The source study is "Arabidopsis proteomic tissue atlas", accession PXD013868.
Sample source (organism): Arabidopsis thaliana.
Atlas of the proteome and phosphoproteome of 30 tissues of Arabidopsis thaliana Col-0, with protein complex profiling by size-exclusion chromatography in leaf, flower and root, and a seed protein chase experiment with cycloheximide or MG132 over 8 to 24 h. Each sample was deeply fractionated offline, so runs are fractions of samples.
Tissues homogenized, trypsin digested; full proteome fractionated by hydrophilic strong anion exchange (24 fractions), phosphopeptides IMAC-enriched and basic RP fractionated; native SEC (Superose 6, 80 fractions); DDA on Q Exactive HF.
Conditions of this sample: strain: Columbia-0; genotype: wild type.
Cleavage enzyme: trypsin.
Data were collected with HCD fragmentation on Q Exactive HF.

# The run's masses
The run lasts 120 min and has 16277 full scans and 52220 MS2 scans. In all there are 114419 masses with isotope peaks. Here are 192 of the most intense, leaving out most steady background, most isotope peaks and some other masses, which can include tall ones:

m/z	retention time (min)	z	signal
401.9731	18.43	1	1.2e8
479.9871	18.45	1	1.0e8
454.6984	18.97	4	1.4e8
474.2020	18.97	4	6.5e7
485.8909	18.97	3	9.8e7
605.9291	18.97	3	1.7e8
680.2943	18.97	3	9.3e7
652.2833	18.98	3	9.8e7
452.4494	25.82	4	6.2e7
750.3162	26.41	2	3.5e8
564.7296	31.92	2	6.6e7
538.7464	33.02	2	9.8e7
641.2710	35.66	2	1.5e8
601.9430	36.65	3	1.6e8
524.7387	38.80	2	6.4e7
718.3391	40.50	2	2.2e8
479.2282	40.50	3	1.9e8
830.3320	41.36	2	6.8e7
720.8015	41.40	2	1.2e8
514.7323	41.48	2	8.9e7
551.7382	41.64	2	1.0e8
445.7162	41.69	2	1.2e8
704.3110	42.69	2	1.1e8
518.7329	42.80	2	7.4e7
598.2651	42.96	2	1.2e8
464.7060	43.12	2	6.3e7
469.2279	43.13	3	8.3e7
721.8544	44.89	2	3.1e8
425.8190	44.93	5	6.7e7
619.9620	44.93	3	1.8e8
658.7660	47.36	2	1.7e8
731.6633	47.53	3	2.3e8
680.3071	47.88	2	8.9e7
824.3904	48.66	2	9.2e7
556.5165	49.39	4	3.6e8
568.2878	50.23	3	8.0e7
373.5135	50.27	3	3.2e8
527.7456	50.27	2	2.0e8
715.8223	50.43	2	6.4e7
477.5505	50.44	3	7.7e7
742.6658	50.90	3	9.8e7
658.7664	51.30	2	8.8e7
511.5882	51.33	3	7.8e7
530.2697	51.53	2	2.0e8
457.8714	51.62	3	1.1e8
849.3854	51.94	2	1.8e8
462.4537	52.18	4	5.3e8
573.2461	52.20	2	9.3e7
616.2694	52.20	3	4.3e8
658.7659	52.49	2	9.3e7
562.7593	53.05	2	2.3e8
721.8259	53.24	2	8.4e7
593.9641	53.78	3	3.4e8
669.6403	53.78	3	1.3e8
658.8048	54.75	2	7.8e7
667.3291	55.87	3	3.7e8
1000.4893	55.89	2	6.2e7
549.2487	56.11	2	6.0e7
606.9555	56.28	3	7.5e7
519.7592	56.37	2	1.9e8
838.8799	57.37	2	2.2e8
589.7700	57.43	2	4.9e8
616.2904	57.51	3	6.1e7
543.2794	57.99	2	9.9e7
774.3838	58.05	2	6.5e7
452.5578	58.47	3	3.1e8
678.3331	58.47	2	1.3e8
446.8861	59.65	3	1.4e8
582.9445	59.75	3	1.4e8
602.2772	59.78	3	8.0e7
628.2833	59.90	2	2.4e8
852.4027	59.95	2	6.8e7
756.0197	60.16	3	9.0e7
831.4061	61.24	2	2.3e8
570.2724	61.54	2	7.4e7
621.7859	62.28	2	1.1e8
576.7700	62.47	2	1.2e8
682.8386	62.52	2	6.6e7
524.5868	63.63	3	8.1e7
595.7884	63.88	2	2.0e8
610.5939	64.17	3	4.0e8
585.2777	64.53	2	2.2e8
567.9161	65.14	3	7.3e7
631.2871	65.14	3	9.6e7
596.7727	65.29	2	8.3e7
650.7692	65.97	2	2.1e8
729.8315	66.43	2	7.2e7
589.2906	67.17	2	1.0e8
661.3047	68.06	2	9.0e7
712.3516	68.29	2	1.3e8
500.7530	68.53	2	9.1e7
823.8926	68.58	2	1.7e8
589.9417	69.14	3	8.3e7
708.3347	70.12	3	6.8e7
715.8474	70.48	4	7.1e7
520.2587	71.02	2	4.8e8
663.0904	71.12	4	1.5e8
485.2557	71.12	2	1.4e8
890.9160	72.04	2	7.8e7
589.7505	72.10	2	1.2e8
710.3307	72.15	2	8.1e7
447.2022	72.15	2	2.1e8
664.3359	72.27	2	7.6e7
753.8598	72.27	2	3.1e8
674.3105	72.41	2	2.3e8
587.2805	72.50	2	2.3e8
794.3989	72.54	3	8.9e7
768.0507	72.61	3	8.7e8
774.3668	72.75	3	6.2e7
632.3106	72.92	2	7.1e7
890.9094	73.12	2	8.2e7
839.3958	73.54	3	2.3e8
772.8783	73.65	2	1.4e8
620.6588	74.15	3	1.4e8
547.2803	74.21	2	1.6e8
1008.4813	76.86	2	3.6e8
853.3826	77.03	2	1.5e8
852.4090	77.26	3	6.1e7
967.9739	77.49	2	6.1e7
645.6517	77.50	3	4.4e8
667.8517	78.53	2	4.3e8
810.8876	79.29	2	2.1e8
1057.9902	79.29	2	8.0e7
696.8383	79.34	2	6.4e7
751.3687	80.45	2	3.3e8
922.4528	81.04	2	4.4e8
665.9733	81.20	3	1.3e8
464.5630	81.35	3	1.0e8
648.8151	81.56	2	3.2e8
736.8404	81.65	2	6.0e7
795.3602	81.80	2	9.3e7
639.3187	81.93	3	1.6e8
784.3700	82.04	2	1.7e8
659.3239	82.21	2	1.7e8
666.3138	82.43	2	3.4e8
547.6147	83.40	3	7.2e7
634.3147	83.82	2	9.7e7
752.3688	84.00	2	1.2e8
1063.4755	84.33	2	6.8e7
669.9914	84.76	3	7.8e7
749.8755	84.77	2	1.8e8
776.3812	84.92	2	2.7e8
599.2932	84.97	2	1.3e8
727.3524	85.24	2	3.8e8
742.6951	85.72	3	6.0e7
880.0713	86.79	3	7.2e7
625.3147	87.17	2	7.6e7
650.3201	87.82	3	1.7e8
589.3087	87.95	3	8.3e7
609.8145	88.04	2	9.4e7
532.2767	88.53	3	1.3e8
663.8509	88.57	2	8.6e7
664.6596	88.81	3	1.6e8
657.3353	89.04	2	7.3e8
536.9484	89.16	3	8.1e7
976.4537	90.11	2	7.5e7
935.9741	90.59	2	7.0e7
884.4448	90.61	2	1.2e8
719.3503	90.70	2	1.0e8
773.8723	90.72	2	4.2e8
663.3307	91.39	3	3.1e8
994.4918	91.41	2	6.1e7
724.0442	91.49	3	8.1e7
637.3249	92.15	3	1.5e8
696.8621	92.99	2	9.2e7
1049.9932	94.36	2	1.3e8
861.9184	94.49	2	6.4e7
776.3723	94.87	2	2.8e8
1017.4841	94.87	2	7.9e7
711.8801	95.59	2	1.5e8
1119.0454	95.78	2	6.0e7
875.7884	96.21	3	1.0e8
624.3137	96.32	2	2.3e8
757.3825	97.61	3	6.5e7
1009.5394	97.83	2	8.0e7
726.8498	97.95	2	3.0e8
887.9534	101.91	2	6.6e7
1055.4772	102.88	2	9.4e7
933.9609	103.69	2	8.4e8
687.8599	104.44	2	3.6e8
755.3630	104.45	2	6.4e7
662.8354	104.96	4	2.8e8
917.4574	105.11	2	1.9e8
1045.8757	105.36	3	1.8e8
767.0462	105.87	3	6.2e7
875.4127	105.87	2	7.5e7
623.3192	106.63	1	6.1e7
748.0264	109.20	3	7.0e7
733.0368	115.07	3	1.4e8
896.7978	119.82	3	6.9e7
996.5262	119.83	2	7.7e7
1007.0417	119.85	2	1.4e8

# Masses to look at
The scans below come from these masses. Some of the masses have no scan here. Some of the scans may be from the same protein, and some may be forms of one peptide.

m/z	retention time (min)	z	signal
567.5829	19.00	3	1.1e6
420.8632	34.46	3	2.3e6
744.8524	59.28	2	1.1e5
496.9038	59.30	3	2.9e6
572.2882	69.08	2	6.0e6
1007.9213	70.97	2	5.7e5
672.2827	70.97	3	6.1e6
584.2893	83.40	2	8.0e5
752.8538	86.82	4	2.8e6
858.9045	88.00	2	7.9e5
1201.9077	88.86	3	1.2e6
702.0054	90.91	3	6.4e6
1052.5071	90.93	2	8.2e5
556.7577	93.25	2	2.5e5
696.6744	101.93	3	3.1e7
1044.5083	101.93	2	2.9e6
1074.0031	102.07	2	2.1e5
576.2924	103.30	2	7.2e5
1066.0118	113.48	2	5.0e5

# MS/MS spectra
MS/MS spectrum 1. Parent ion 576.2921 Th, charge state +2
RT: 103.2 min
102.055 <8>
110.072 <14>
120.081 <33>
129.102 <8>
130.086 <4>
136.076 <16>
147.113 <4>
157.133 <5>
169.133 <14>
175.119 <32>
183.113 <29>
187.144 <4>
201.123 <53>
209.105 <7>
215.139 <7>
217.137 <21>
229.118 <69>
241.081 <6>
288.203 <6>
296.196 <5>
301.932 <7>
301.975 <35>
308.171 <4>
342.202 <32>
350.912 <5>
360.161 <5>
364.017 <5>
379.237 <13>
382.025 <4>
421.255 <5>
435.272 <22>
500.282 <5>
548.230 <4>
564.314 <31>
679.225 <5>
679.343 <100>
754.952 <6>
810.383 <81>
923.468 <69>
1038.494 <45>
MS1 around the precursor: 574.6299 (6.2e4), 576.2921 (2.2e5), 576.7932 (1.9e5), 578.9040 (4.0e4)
Fragment matches: 175.12 = y1 +R, 288.20 = y2 +I, 435.27 = y3 +F, 564.31 = y4 +E, 679.34 = y5 +D, 810.38 = y6 +M, 923.47 = y7 +L, 1038.49 = y8 +D, 229.12 = b2 +LD, 342.20 = b3 +L, 201.12 = a2, 360.16 = int(DLM), 102.06 = imm(E), 120.08 = imm(F)
Match: LDLMDEFIR (99%)
Source protein: Putative clathrin assembly protein At4g02650 (At4g02650, Q8GX47) (or a close relative)

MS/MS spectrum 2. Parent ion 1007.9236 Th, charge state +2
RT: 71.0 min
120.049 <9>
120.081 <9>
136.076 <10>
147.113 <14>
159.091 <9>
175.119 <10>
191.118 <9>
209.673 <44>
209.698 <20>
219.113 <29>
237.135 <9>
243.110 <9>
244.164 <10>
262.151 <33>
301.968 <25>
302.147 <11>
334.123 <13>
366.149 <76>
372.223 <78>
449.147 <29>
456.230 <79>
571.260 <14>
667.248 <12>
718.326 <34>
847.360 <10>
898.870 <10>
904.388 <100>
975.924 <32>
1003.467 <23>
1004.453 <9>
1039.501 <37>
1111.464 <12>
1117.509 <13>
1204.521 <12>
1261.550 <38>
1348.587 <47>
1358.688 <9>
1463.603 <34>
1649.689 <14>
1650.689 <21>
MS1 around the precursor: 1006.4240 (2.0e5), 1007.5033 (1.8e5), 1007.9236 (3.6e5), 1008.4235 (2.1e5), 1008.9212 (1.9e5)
Fragment matches: 175.12 = y1 +R, 262.15 = y2 +S, 456.23 = y4 +GH, 571.26 = y5 +D, 718.33 = y6 +F, 847.36 = y7 +E, 904.39 = y8 +G, 1003.47 = y9 +V, 1117.51 = y10 +N, 1204.52 = y11 +S, 1261.55 = y12 +G, 1348.59 = y13 +S, 1463.60 = y14 +D, 1649.69 = y15 +W, 898.87 = y16²⁺ +M[+15.9949], 219.11 = b2 +AF, 366.15 = b3 +M[+15.9949], 667.25 = b5 +WD, 1111.46 = b10, 302.15 = b3-CH4SO, 191.12 = a2, 975.92 = precursor-CH4SO²⁺, 334.12 = int(M[+15.9949]W), 449.15 = int(M[+15.9949]WD), 120.08 = imm(F), 159.09 = imm(W), 1650.69 = y15 M+1
Match: AFM[+15.9949]WDSGSNVGEFDGHSR (99%)
Source protein: Actin-interacting protein 1-2 (AIP1-2, Q9LV35)

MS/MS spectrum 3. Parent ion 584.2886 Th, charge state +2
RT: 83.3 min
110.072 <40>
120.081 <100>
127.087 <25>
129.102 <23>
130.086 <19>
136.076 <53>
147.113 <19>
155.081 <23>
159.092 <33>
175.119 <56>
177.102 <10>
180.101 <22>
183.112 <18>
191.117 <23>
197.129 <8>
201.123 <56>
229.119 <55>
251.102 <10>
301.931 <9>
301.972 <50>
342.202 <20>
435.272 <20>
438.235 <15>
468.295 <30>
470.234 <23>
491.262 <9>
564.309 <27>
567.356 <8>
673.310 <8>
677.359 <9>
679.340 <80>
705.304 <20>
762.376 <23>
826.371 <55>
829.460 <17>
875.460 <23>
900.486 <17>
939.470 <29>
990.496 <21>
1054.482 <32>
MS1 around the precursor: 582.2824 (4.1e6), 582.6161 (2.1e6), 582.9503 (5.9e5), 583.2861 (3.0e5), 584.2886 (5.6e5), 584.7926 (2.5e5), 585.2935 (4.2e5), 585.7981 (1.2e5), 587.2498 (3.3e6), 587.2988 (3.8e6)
Against scan 1, the neutral mass is about 15.99 Da heavier. The peaks in common include that scan's b2, b3, y1, y3, y4 and y5. Moved by the same mass: scan 1's y6 to 826.37, y7 to 939.47, y8 to 1054.48.
Fragment matches: 175.12 = y1 +R, 435.27 = y3 +FI, 564.31 = y4 +E, 679.34 = y5 +D, 826.37 = y6 +M[+15.9949], 939.47 = y7 +L, 470.23 = y7²⁺, 1054.48 = y8 +D, 229.12 = b2 +LD, 342.20 = b3 +L, 762.38 = y6-CH4SO, 875.46 = y7-CH4SO, 438.24 = y7-CH4SO²⁺, 990.50 = y8-CH4SO, 201.12 = a2, 120.08 = imm(F)
Match: LDLM[+15.9949]DEFIR (99%)
Source protein: Putative clathrin assembly protein At4g02650 (At4g02650, Q8GX47) (or a close relative)

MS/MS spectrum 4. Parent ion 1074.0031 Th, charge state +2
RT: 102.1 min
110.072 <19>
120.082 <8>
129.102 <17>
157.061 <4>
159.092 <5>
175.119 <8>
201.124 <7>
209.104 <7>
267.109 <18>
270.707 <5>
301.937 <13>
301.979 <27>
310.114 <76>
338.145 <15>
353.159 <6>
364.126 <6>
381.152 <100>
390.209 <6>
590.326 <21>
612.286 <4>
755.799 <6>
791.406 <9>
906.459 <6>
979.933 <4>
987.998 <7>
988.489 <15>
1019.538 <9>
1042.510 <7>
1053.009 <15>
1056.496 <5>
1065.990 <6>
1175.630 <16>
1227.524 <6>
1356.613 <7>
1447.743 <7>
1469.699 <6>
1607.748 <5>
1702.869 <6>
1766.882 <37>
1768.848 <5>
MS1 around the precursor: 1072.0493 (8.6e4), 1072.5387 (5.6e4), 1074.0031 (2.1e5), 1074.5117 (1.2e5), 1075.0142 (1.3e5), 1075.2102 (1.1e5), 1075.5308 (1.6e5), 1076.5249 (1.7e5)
Fragment matches: 175.12 = y1 +R, 390.21 = y4 +GSA, 590.33 = y6 +SI, 1356.61 = y12, 1469.70 = y13 +I, 1766.88 = y16 +PSI, 310.11 = b2 +[+43.0058]-EH, 381.15 = b3 +A, 791.41 = b7, 1702.87 = y16-CH4SO, 353.16 = a3, 201.12 = int(SI), 209.10 = int(HA), 110.07 = imm(H), 120.08 = imm(F)
Match: [+43.0058]-EHAPSIIFM[+15.9949]DEIDSIGSAR (40%) / other (60%)
Source protein: hypothetical protein (AT9943_LOCUS19623, A0A7G2FBV7) (or a close relative), if the peptide is right

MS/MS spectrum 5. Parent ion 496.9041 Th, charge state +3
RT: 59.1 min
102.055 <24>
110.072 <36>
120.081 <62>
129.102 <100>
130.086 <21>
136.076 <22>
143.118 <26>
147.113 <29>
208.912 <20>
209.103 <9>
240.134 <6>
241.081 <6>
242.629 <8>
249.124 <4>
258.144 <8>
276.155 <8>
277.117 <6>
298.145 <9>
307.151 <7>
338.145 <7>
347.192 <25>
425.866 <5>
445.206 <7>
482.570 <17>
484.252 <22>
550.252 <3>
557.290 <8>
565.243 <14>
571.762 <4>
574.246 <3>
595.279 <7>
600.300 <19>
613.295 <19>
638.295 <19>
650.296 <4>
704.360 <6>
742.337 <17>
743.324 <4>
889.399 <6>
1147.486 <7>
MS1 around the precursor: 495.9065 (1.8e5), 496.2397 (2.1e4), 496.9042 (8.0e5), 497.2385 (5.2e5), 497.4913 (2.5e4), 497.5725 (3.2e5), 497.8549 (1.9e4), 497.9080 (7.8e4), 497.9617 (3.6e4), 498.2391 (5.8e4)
Fragment matches: 147.11 = y1 +K, 276.16 = y2 +E, 347.19 = y3 +A, 484.25 = y4 +H, 242.63 = y4²⁺, 613.30 = y5 +E, 307.15 = y5²⁺, 742.34 = y6 +E, 889.40 = y7 +F, 445.21 = y7²⁺, 1147.49 = y9 +EE, 574.25 = y9²⁺, 638.30 = y10²⁺ +K, 425.87 = y10³⁺, 600.30 = b5, 571.76 = b9²⁺, 129.10 = y1-H2O, 130.09 = y1-NH3, 258.14 = y2-H2O, 595.28 = y5-H2O, 298.15 = y5-H2O²⁺, 565.24 = y9-H2O²⁺, 209.10 = int(HA), 249.12 = int(EF-CO), 277.12 = int(EF), 338.15 = int(EHA), 102.06 = imm(E), 110.07 = imm(H), 120.08 = imm(F)
Match: [+43.0058]-GLKEEFEEHAEK (85%) / other (15%)
Source protein: Acyl-CoA-binding domain-containing protein 6 (ACBP6, P57752)

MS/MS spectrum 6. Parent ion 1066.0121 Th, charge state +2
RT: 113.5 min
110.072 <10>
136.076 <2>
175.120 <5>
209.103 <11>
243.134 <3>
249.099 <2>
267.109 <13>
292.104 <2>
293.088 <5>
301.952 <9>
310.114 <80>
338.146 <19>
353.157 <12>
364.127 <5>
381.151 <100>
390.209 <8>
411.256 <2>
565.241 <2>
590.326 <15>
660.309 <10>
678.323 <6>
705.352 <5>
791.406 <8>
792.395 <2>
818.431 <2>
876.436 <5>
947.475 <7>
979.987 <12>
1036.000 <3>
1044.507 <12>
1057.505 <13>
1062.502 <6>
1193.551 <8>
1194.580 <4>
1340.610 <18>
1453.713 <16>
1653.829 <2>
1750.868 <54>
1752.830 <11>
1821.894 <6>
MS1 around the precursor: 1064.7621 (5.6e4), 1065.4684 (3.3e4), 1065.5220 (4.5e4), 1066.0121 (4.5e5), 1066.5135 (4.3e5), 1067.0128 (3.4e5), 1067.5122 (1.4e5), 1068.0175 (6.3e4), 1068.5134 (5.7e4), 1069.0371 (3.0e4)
Fragment matches: 175.12 = y1 +R, 390.21 = y4 +GSA, 590.33 = y6 +SI, 705.35 = y7 +D, 818.43 = y8 +I, 947.48 = y9 +E, 1062.50 = y10 +D, 1193.55 = y11 +M, 1340.61 = y12 +F, 1453.71 = y13 +I, 1653.83 = y15 +SI, 1750.87 = y16 +P, 1821.89 = y17 +A, 979.99 = y18²⁺ +H, 310.11 = b2 +[+43.0058]-EH, 381.15 = b3 +A, 565.24 = b5 +PS, 678.32 = b6 +I, 791.41 = b7 +I, 1044.51 = y10-H2O, 292.10 = b2-H2O, 660.31 = b6-H2O, 353.16 = a3, 1057.51 = precursor-NH3²⁺, 209.10 = int(HA), 243.13 = int(EI), 110.07 = imm(H)
Match: [+43.0058]-EHAPSIIFMDEIDSIGSAR (90%)
Source protein: hypothetical protein (AT9943_LOCUS19623, A0A7G2FBV7) (or a close relative)

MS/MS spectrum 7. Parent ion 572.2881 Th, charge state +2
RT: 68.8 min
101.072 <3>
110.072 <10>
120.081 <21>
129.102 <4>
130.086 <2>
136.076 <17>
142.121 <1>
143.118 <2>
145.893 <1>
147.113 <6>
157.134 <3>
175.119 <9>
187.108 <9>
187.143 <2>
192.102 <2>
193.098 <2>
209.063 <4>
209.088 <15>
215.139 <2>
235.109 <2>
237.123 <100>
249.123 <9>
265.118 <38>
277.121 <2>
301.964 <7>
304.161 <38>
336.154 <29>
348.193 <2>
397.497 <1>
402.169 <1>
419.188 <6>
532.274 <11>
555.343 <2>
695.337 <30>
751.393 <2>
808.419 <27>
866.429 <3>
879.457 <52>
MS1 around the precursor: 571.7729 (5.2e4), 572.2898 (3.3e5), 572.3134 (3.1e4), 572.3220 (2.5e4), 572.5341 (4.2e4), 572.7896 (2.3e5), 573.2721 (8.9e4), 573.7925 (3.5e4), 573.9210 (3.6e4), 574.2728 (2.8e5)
Fragment matches: 175.12 = y1 +R, 304.16 = y2 +E, 419.19 = y3 +D, 532.27 = y4 +L, 695.34 = y5 +Y, 808.42 = y6 +L, 879.46 = y7 +A, 265.12 = b2 +TY, 336.15 = b3 +A, 237.12 = a2, 235.11 = int(YA), 348.19 = int(YAL), 136.08 = imm(Y)
Match: TYALYLDER (99%)
Source protein: Putative clathrin assembly protein At4g02650 (At4g02650, Q8GX47) (or a close relative)

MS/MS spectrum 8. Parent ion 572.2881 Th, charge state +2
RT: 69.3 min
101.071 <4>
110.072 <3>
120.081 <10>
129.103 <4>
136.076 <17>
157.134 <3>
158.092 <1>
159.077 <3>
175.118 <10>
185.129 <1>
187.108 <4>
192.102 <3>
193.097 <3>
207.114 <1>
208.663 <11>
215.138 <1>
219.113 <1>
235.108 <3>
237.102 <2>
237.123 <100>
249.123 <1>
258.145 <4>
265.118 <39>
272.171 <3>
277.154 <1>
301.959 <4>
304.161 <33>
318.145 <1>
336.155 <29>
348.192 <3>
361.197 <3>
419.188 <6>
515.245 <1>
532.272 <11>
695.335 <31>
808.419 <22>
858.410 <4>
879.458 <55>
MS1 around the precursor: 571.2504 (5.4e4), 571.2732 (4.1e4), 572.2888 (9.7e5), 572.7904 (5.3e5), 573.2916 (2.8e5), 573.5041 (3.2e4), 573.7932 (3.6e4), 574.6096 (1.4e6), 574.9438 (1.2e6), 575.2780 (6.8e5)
The same precursor as scan 7. Shared peaks include that scan's b3, y1, y2, y3, y4, y5, y6 and y7.
Fragment matches: 175.12 = y1 +R, 304.16 = y2 +E, 419.19 = y3 +D, 532.27 = y4 +L, 695.34 = y5 +Y, 808.42 = y6 +L, 879.46 = y7 +A, 265.12 = b2 +TY, 336.16 = b3 +A, 158.09 = y1-NH3, 515.25 = y4-NH3, 318.15 = b3-H2O, 237.12 = a2, 157.13 = int(AL-CO), 185.13 = int(AL), 207.11 = int(YA-CO), 235.11 = int(YA), 277.15 = int(LY), 348.19 = int(YAL), 136.08 = imm(Y)
Match: TYALYLDER (99%)
Source protein: Putative clathrin assembly protein At4g02650 (At4g02650, Q8GX47) (or a close relative)

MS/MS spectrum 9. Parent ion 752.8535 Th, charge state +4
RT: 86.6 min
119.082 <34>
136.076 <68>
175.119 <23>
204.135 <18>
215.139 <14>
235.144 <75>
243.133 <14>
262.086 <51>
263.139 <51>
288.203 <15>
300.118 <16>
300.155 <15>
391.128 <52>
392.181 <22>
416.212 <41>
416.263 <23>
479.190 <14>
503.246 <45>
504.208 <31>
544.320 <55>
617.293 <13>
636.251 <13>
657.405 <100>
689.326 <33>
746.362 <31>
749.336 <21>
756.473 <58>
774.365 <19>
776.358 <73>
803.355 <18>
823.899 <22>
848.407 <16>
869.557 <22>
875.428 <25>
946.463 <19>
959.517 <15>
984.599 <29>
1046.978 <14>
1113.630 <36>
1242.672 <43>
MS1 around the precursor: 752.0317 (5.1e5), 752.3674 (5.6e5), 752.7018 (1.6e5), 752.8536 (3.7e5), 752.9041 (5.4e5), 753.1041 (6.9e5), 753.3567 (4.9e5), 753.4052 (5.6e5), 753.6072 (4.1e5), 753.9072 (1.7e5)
Fragment matches: 204.14 = y2 +GK, 416.21 = y4 +PD, 503.25 = y5 +S, 689.33 = y6 +W, 776.36 = y7 +S, 875.43 = y8 +V, 946.46 = y9 +A, 1046.98 = y20²⁺, 262.09 = b2 +TC[+57.0215], 391.13 = b3 +E, 504.21 = b4 +I, 617.29 = b5 +L, 803.36 = b7 +GE, 300.12 = int(SPD), 300.16 = int(LGE), 136.08 = imm(Y)
Match: TC[+57.0215]EILGELSSDDGHKGSIYAVSWSPDGK (90%)
Source protein: Actin-interacting protein 1-2 (AIP1-2, Q9LV35)

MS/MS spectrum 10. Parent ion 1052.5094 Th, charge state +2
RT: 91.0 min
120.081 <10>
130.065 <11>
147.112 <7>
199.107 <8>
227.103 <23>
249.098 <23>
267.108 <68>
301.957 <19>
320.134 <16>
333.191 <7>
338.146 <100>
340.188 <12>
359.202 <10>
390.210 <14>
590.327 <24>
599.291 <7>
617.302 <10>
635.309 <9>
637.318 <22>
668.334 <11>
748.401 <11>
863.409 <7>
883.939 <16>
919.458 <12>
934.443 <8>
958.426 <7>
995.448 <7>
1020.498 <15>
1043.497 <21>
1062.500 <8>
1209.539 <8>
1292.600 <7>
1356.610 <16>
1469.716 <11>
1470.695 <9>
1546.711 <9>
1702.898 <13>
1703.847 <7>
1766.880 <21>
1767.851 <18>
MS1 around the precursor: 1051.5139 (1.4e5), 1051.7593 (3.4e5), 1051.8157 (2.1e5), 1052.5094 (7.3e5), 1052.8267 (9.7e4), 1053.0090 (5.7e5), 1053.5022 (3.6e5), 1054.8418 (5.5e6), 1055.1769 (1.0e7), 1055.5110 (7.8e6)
Against scan 6, this peptide measures about 27.01 Da lighter. Recurring here: that scan's y4, y6 and y10.
Fragment matches: 333.19 = y3 +SAR, 390.21 = y4 +G, 590.33 = y6 +SI, 1062.50 = y10, 1209.54 = y11 +M[+15.9949], 1356.61 = y12 +F, 1469.72 = y13 +I, 1766.88 = y16 +PSI, 883.94 = y16²⁺, 919.46 = y17²⁺ +A, 267.11 = b2 +EH, 338.15 = b3 +A, 635.31 = b6 +PSI, 748.40 = b7 +I, 249.10 = b2-H2O, 320.13 = b3-H2O, 617.30 = b6-H2O, 1043.50 = precursor-H2O²⁺, 120.08 = imm(F)
Match: EHAPSIIFM[+15.9949]DEIDSIGSAR (99%)
Source protein: hypothetical protein (AT9943_LOCUS19623, A0A7G2FBV7) (or a close relative)

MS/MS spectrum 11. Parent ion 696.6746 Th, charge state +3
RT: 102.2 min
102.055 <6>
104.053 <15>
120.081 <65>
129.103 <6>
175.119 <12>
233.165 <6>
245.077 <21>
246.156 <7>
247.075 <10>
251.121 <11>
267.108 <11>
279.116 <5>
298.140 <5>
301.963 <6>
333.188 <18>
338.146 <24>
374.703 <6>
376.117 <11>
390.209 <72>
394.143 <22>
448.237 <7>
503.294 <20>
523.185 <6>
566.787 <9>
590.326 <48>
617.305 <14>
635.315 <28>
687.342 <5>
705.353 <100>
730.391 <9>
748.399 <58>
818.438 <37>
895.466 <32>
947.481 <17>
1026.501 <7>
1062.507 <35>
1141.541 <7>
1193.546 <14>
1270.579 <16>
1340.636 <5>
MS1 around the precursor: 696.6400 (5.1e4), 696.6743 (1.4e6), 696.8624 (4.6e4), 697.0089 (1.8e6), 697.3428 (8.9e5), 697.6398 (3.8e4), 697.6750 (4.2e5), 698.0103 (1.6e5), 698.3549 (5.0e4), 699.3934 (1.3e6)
Compared with scan 10, the neutral mass is about 16.00 Da lighter. Shared peaks include that scan's b2, b3, b6, b7, y3, y4, y6 and y10. Moved by the same mass: scan 10's y11 to 1193.55.
Fragment matches: 175.12 = y1 +R, 246.16 = y2 +A, 333.19 = y3 +S, 390.21 = y4 +G, 503.29 = y5 +I, 590.33 = y6 +S, 705.35 = y7 +D, 818.44 = y8 +I, 947.48 = y9 +E, 1062.51 = y10 +D, 1193.55 = y11 +M, 267.11 = b2 +EH, 338.15 = b3 +A, 635.32 = b6 +PSI, 748.40 = b7 +I, 374.70 = b7²⁺, 895.47 = b8 +F, 448.24 = b8²⁺, 1026.50 = b9 +M, 1141.54 = b10 +D, 1270.58 = b11 +E, 687.34 = y7-H2O, 617.31 = b6-H2O, 730.39 = b7-H2O, 102.06 = a1, 245.08 = int(DE), 247.08 = int(MD), 251.12 = int(FM-CO), 279.12 = int(FM), 376.12 = int(MDE), 394.14 = int(FMD), 523.19 = int(FMDE), 104.05 = imm(M), 120.08 = imm(F)
Match: EHAPSIIFMDEIDSIGSAR (98%)
Source protein: hypothetical protein (AT9943_LOCUS19623, A0A7G2FBV7) (or a close relative)

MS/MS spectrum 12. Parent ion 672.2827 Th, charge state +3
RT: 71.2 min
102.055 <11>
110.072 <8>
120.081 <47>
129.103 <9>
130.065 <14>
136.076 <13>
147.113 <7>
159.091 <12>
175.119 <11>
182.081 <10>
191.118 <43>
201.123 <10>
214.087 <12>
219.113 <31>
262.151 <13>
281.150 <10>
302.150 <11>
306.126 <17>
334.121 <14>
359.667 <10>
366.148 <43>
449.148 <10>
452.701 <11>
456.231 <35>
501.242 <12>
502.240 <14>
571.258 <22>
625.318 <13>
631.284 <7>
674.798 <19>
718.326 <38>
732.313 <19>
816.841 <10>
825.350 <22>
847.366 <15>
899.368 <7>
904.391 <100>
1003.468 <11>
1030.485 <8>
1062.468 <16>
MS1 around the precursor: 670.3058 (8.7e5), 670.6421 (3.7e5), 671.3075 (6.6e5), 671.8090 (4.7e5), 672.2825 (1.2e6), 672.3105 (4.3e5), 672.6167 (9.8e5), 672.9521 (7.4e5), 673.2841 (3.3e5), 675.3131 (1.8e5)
The same neutral mass as scan 2, in a different charge state and at about the same time. Recurring here: that scan's y1, y2, y4, y5, y6, y7, y8 and y9.
Fragment matches: 175.12 = y1 +R, 262.15 = y2 +S, 456.23 = y4 +GH, 571.26 = y5 +D, 718.33 = y6 +F, 359.67 = y6²⁺, 847.37 = y7 +E, 904.39 = y8 +G, 452.70 = y8²⁺, 1003.47 = y9 +V, 631.28 = y12²⁺ +GSN, 674.80 = y13²⁺ +S, 732.31 = y14²⁺ +D, 825.35 = y15²⁺ +W, 219.11 = b2 +AF, 366.15 = b3 +M[+15.9949], 816.84 = y15-NH3²⁺, 302.15 = b3-CH4SO, 191.12 = a2, 306.13 = int(M[+15.9949]W-CO), 334.12 = int(M[+15.9949]W), 449.15 = int(M[+15.9949]WD), 102.06 = imm(E), 110.07 = imm(H), 120.08 = imm(F), 159.09 = imm(W)
Match: AFM[+15.9949]WDSGSNVGEFDGHSR (99%)
Source protein: Actin-interacting protein 1-2 (AIP1-2, Q9LV35)

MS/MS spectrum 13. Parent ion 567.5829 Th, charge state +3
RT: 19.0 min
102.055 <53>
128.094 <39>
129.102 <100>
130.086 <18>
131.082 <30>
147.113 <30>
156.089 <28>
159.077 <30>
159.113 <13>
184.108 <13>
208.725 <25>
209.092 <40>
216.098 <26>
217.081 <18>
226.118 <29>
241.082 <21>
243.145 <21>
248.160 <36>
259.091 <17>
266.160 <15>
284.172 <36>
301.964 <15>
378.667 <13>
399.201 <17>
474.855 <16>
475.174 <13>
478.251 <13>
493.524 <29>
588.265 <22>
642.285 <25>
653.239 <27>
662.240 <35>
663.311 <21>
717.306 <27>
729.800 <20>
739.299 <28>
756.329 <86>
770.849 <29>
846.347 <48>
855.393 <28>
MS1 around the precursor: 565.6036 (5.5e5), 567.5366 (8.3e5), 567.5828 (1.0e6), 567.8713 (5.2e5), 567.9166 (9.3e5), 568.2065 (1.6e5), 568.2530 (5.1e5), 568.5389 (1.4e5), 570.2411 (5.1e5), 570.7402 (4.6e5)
Fragment matches: 147.11 = y1 +K, 284.17 = y2 +H, 399.20 = y3 +D, 642.29 = y5 +NE, 756.33 = y6 +N, 378.67 = y6²⁺, 855.39 = y7 +V, 729.80 = y12²⁺, 243.15 = b2 +NK, 588.27 = b5 +SEE, 717.31 = b6 +E, 846.35 = b7 +E, 129.10 = y1-H2O, 130.09 = y1-NH3, 266.16 = y2-H2O, 739.30 = y6-NH3, 226.12 = b2-NH3, 102.06 = imm(E)
Match: NKSEEEEVNNEDHK (99%)
Source protein: Leucine-rich repeat (LRR) family protein (At5g22320, A0A5S9Y680)

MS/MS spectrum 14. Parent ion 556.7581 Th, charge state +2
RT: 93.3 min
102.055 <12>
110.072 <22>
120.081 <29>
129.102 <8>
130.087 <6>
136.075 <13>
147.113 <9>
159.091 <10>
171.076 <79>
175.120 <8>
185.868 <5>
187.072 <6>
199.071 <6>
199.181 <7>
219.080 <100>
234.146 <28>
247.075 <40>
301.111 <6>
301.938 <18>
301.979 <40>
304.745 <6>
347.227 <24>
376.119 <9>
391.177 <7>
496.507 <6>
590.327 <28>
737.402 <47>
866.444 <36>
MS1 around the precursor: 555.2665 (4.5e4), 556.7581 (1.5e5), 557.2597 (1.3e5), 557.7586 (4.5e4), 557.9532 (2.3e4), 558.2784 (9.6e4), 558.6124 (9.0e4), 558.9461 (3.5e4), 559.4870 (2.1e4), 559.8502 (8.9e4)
Fragment matches: 147.11 = y1 +K, 234.15 = y2 +S, 347.23 = y3 +L, 590.33 = y5 +GW, 737.40 = y6 +F, 866.44 = y7 +E, 247.08 = b2 +DM, 376.12 = b3 +E, 129.10 = y1-H2O, 130.09 = y1-NH3, 219.08 = a2, 391.18 = int(FGW), 102.06 = imm(E), 120.08 = imm(F), 159.09 = imm(W)
Match: DMEFGWLSK (99%)
Source protein: ABC transporter C family member 4 (ABCC4, Q7DM58)

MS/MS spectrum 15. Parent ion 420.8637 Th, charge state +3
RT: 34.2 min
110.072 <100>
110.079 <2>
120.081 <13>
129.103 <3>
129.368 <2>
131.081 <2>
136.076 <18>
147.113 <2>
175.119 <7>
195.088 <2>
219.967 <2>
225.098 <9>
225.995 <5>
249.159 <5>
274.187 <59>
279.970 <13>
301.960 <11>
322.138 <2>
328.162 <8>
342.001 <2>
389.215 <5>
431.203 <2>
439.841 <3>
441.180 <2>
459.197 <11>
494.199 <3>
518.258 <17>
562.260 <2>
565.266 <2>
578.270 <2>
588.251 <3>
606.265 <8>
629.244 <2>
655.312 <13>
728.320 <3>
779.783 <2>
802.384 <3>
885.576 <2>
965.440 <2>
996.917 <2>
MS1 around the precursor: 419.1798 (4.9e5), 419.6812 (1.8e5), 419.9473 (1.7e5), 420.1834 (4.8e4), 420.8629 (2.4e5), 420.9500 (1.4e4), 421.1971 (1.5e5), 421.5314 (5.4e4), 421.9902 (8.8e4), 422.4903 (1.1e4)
Fragment matches: 175.12 = y1 +R, 274.19 = y2 +V, 389.22 = y3 +D, 518.26 = y4 +E, 655.31 = y5 +H, 328.16 = y5²⁺, 802.38 = y6 +F, 965.44 = y7 +Y, 562.26 = y9²⁺ +SA, 225.10 = b2 +HS, 459.20 = b4 +AY, 606.27 = b5 +F, 494.20 = b8²⁺ +HED, 441.18 = b4-H2O, 588.25 = b5-H2O, 431.20 = a4, 578.27 = a5, 322.14 = int(SAY), 110.07 = imm(H), 120.08 = imm(F), 136.08 = imm(Y)
Match: HSAYFHEDVR (99%)
Source protein: ARM repeat superfamily protein (IMB4, Q8W498)

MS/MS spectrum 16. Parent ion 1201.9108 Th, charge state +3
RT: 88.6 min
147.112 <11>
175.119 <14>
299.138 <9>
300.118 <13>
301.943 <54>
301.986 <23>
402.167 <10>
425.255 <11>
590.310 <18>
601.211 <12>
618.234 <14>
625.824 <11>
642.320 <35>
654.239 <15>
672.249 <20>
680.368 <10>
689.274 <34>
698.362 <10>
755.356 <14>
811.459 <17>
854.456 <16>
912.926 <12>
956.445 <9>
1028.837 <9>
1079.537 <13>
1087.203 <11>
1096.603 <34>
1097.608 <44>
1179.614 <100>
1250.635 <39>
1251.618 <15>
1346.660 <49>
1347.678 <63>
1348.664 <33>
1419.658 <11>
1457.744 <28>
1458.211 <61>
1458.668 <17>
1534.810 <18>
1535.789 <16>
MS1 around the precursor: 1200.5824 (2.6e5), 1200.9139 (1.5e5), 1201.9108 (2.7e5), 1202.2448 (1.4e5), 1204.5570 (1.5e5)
Fragment matches: nothing assigned
Match: not identified

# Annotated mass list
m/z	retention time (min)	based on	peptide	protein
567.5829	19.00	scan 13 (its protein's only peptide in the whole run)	NKSEEEEVNNEDHK	Leucine-rich repeat (LRR) family protein (A0A5S9Y680) (rests on one peptide)
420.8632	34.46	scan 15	HSAYFHEDVR	IMB4
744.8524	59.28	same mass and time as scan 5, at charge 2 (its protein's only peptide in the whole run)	[+43.0058]-GLKEEFEEHAEK	ACBP6 (rests on one peptide)
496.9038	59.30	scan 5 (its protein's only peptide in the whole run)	[+43.0058]-GLKEEFEEHAEK	ACBP6 (rests on one peptide)
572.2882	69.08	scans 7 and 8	TYALYLDER	At4g02650 (or a close relative)
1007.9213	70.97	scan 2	AFM[+15.9949]WDSGSNVGEFDGHSR	AIP1-2
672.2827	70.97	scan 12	AFM[+15.9949]WDSGSNVGEFDGHSR	AIP1-2
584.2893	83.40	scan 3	LDLM[+15.9949]DEFIR	At4g02650 (or a close relative)
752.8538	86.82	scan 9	TC[+57.0215]EILGELSSDDGHKGSIYAVSWSPDGK	AIP1-2
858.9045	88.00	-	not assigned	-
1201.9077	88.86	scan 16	not assigned	-
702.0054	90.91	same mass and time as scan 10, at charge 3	EHAPSIIFM[+15.9949]DEIDSIGSAR	hypothetical protein (A0A7G2FBV7) (or a close relative)
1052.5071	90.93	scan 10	EHAPSIIFM[+15.9949]DEIDSIGSAR	hypothetical protein (A0A7G2FBV7) (or a close relative)
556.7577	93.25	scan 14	DMEFGWLSK	ABCC4
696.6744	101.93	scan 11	EHAPSIIFMDEIDSIGSAR	hypothetical protein (A0A7G2FBV7) (or a close relative)
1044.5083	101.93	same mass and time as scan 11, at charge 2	EHAPSIIFMDEIDSIGSAR	hypothetical protein (A0A7G2FBV7) (or a close relative)
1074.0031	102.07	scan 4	[+43.0058]-EHAPSIIFM[+15.9949]DEIDSIGSAR (only a guess)	hypothetical protein (A0A7G2FBV7) (or a close relative), if the peptide is right
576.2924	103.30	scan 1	LDLMDEFIR	At4g02650 (or a close relative)
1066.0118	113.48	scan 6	[+43.0058]-EHAPSIIFMDEIDSIGSAR	hypothetical protein (A0A7G2FBV7) (or a close relative)

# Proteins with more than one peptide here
- Scans 1, 3, 7 and 8: 2 peptides of Putative clathrin assembly protein At4g02650 (At4g02650, Q8GX47). These scans cover residues 143-151 and 320-328 of its 611 residues. Each could also come from a close relative.
- Scans 2, 9 and 12: 2 peptides of Actin-interacting protein 1-2 (AIP1-2, Q9LV35). These scans cover residues 128-145 and 218-245 of its 609 residues.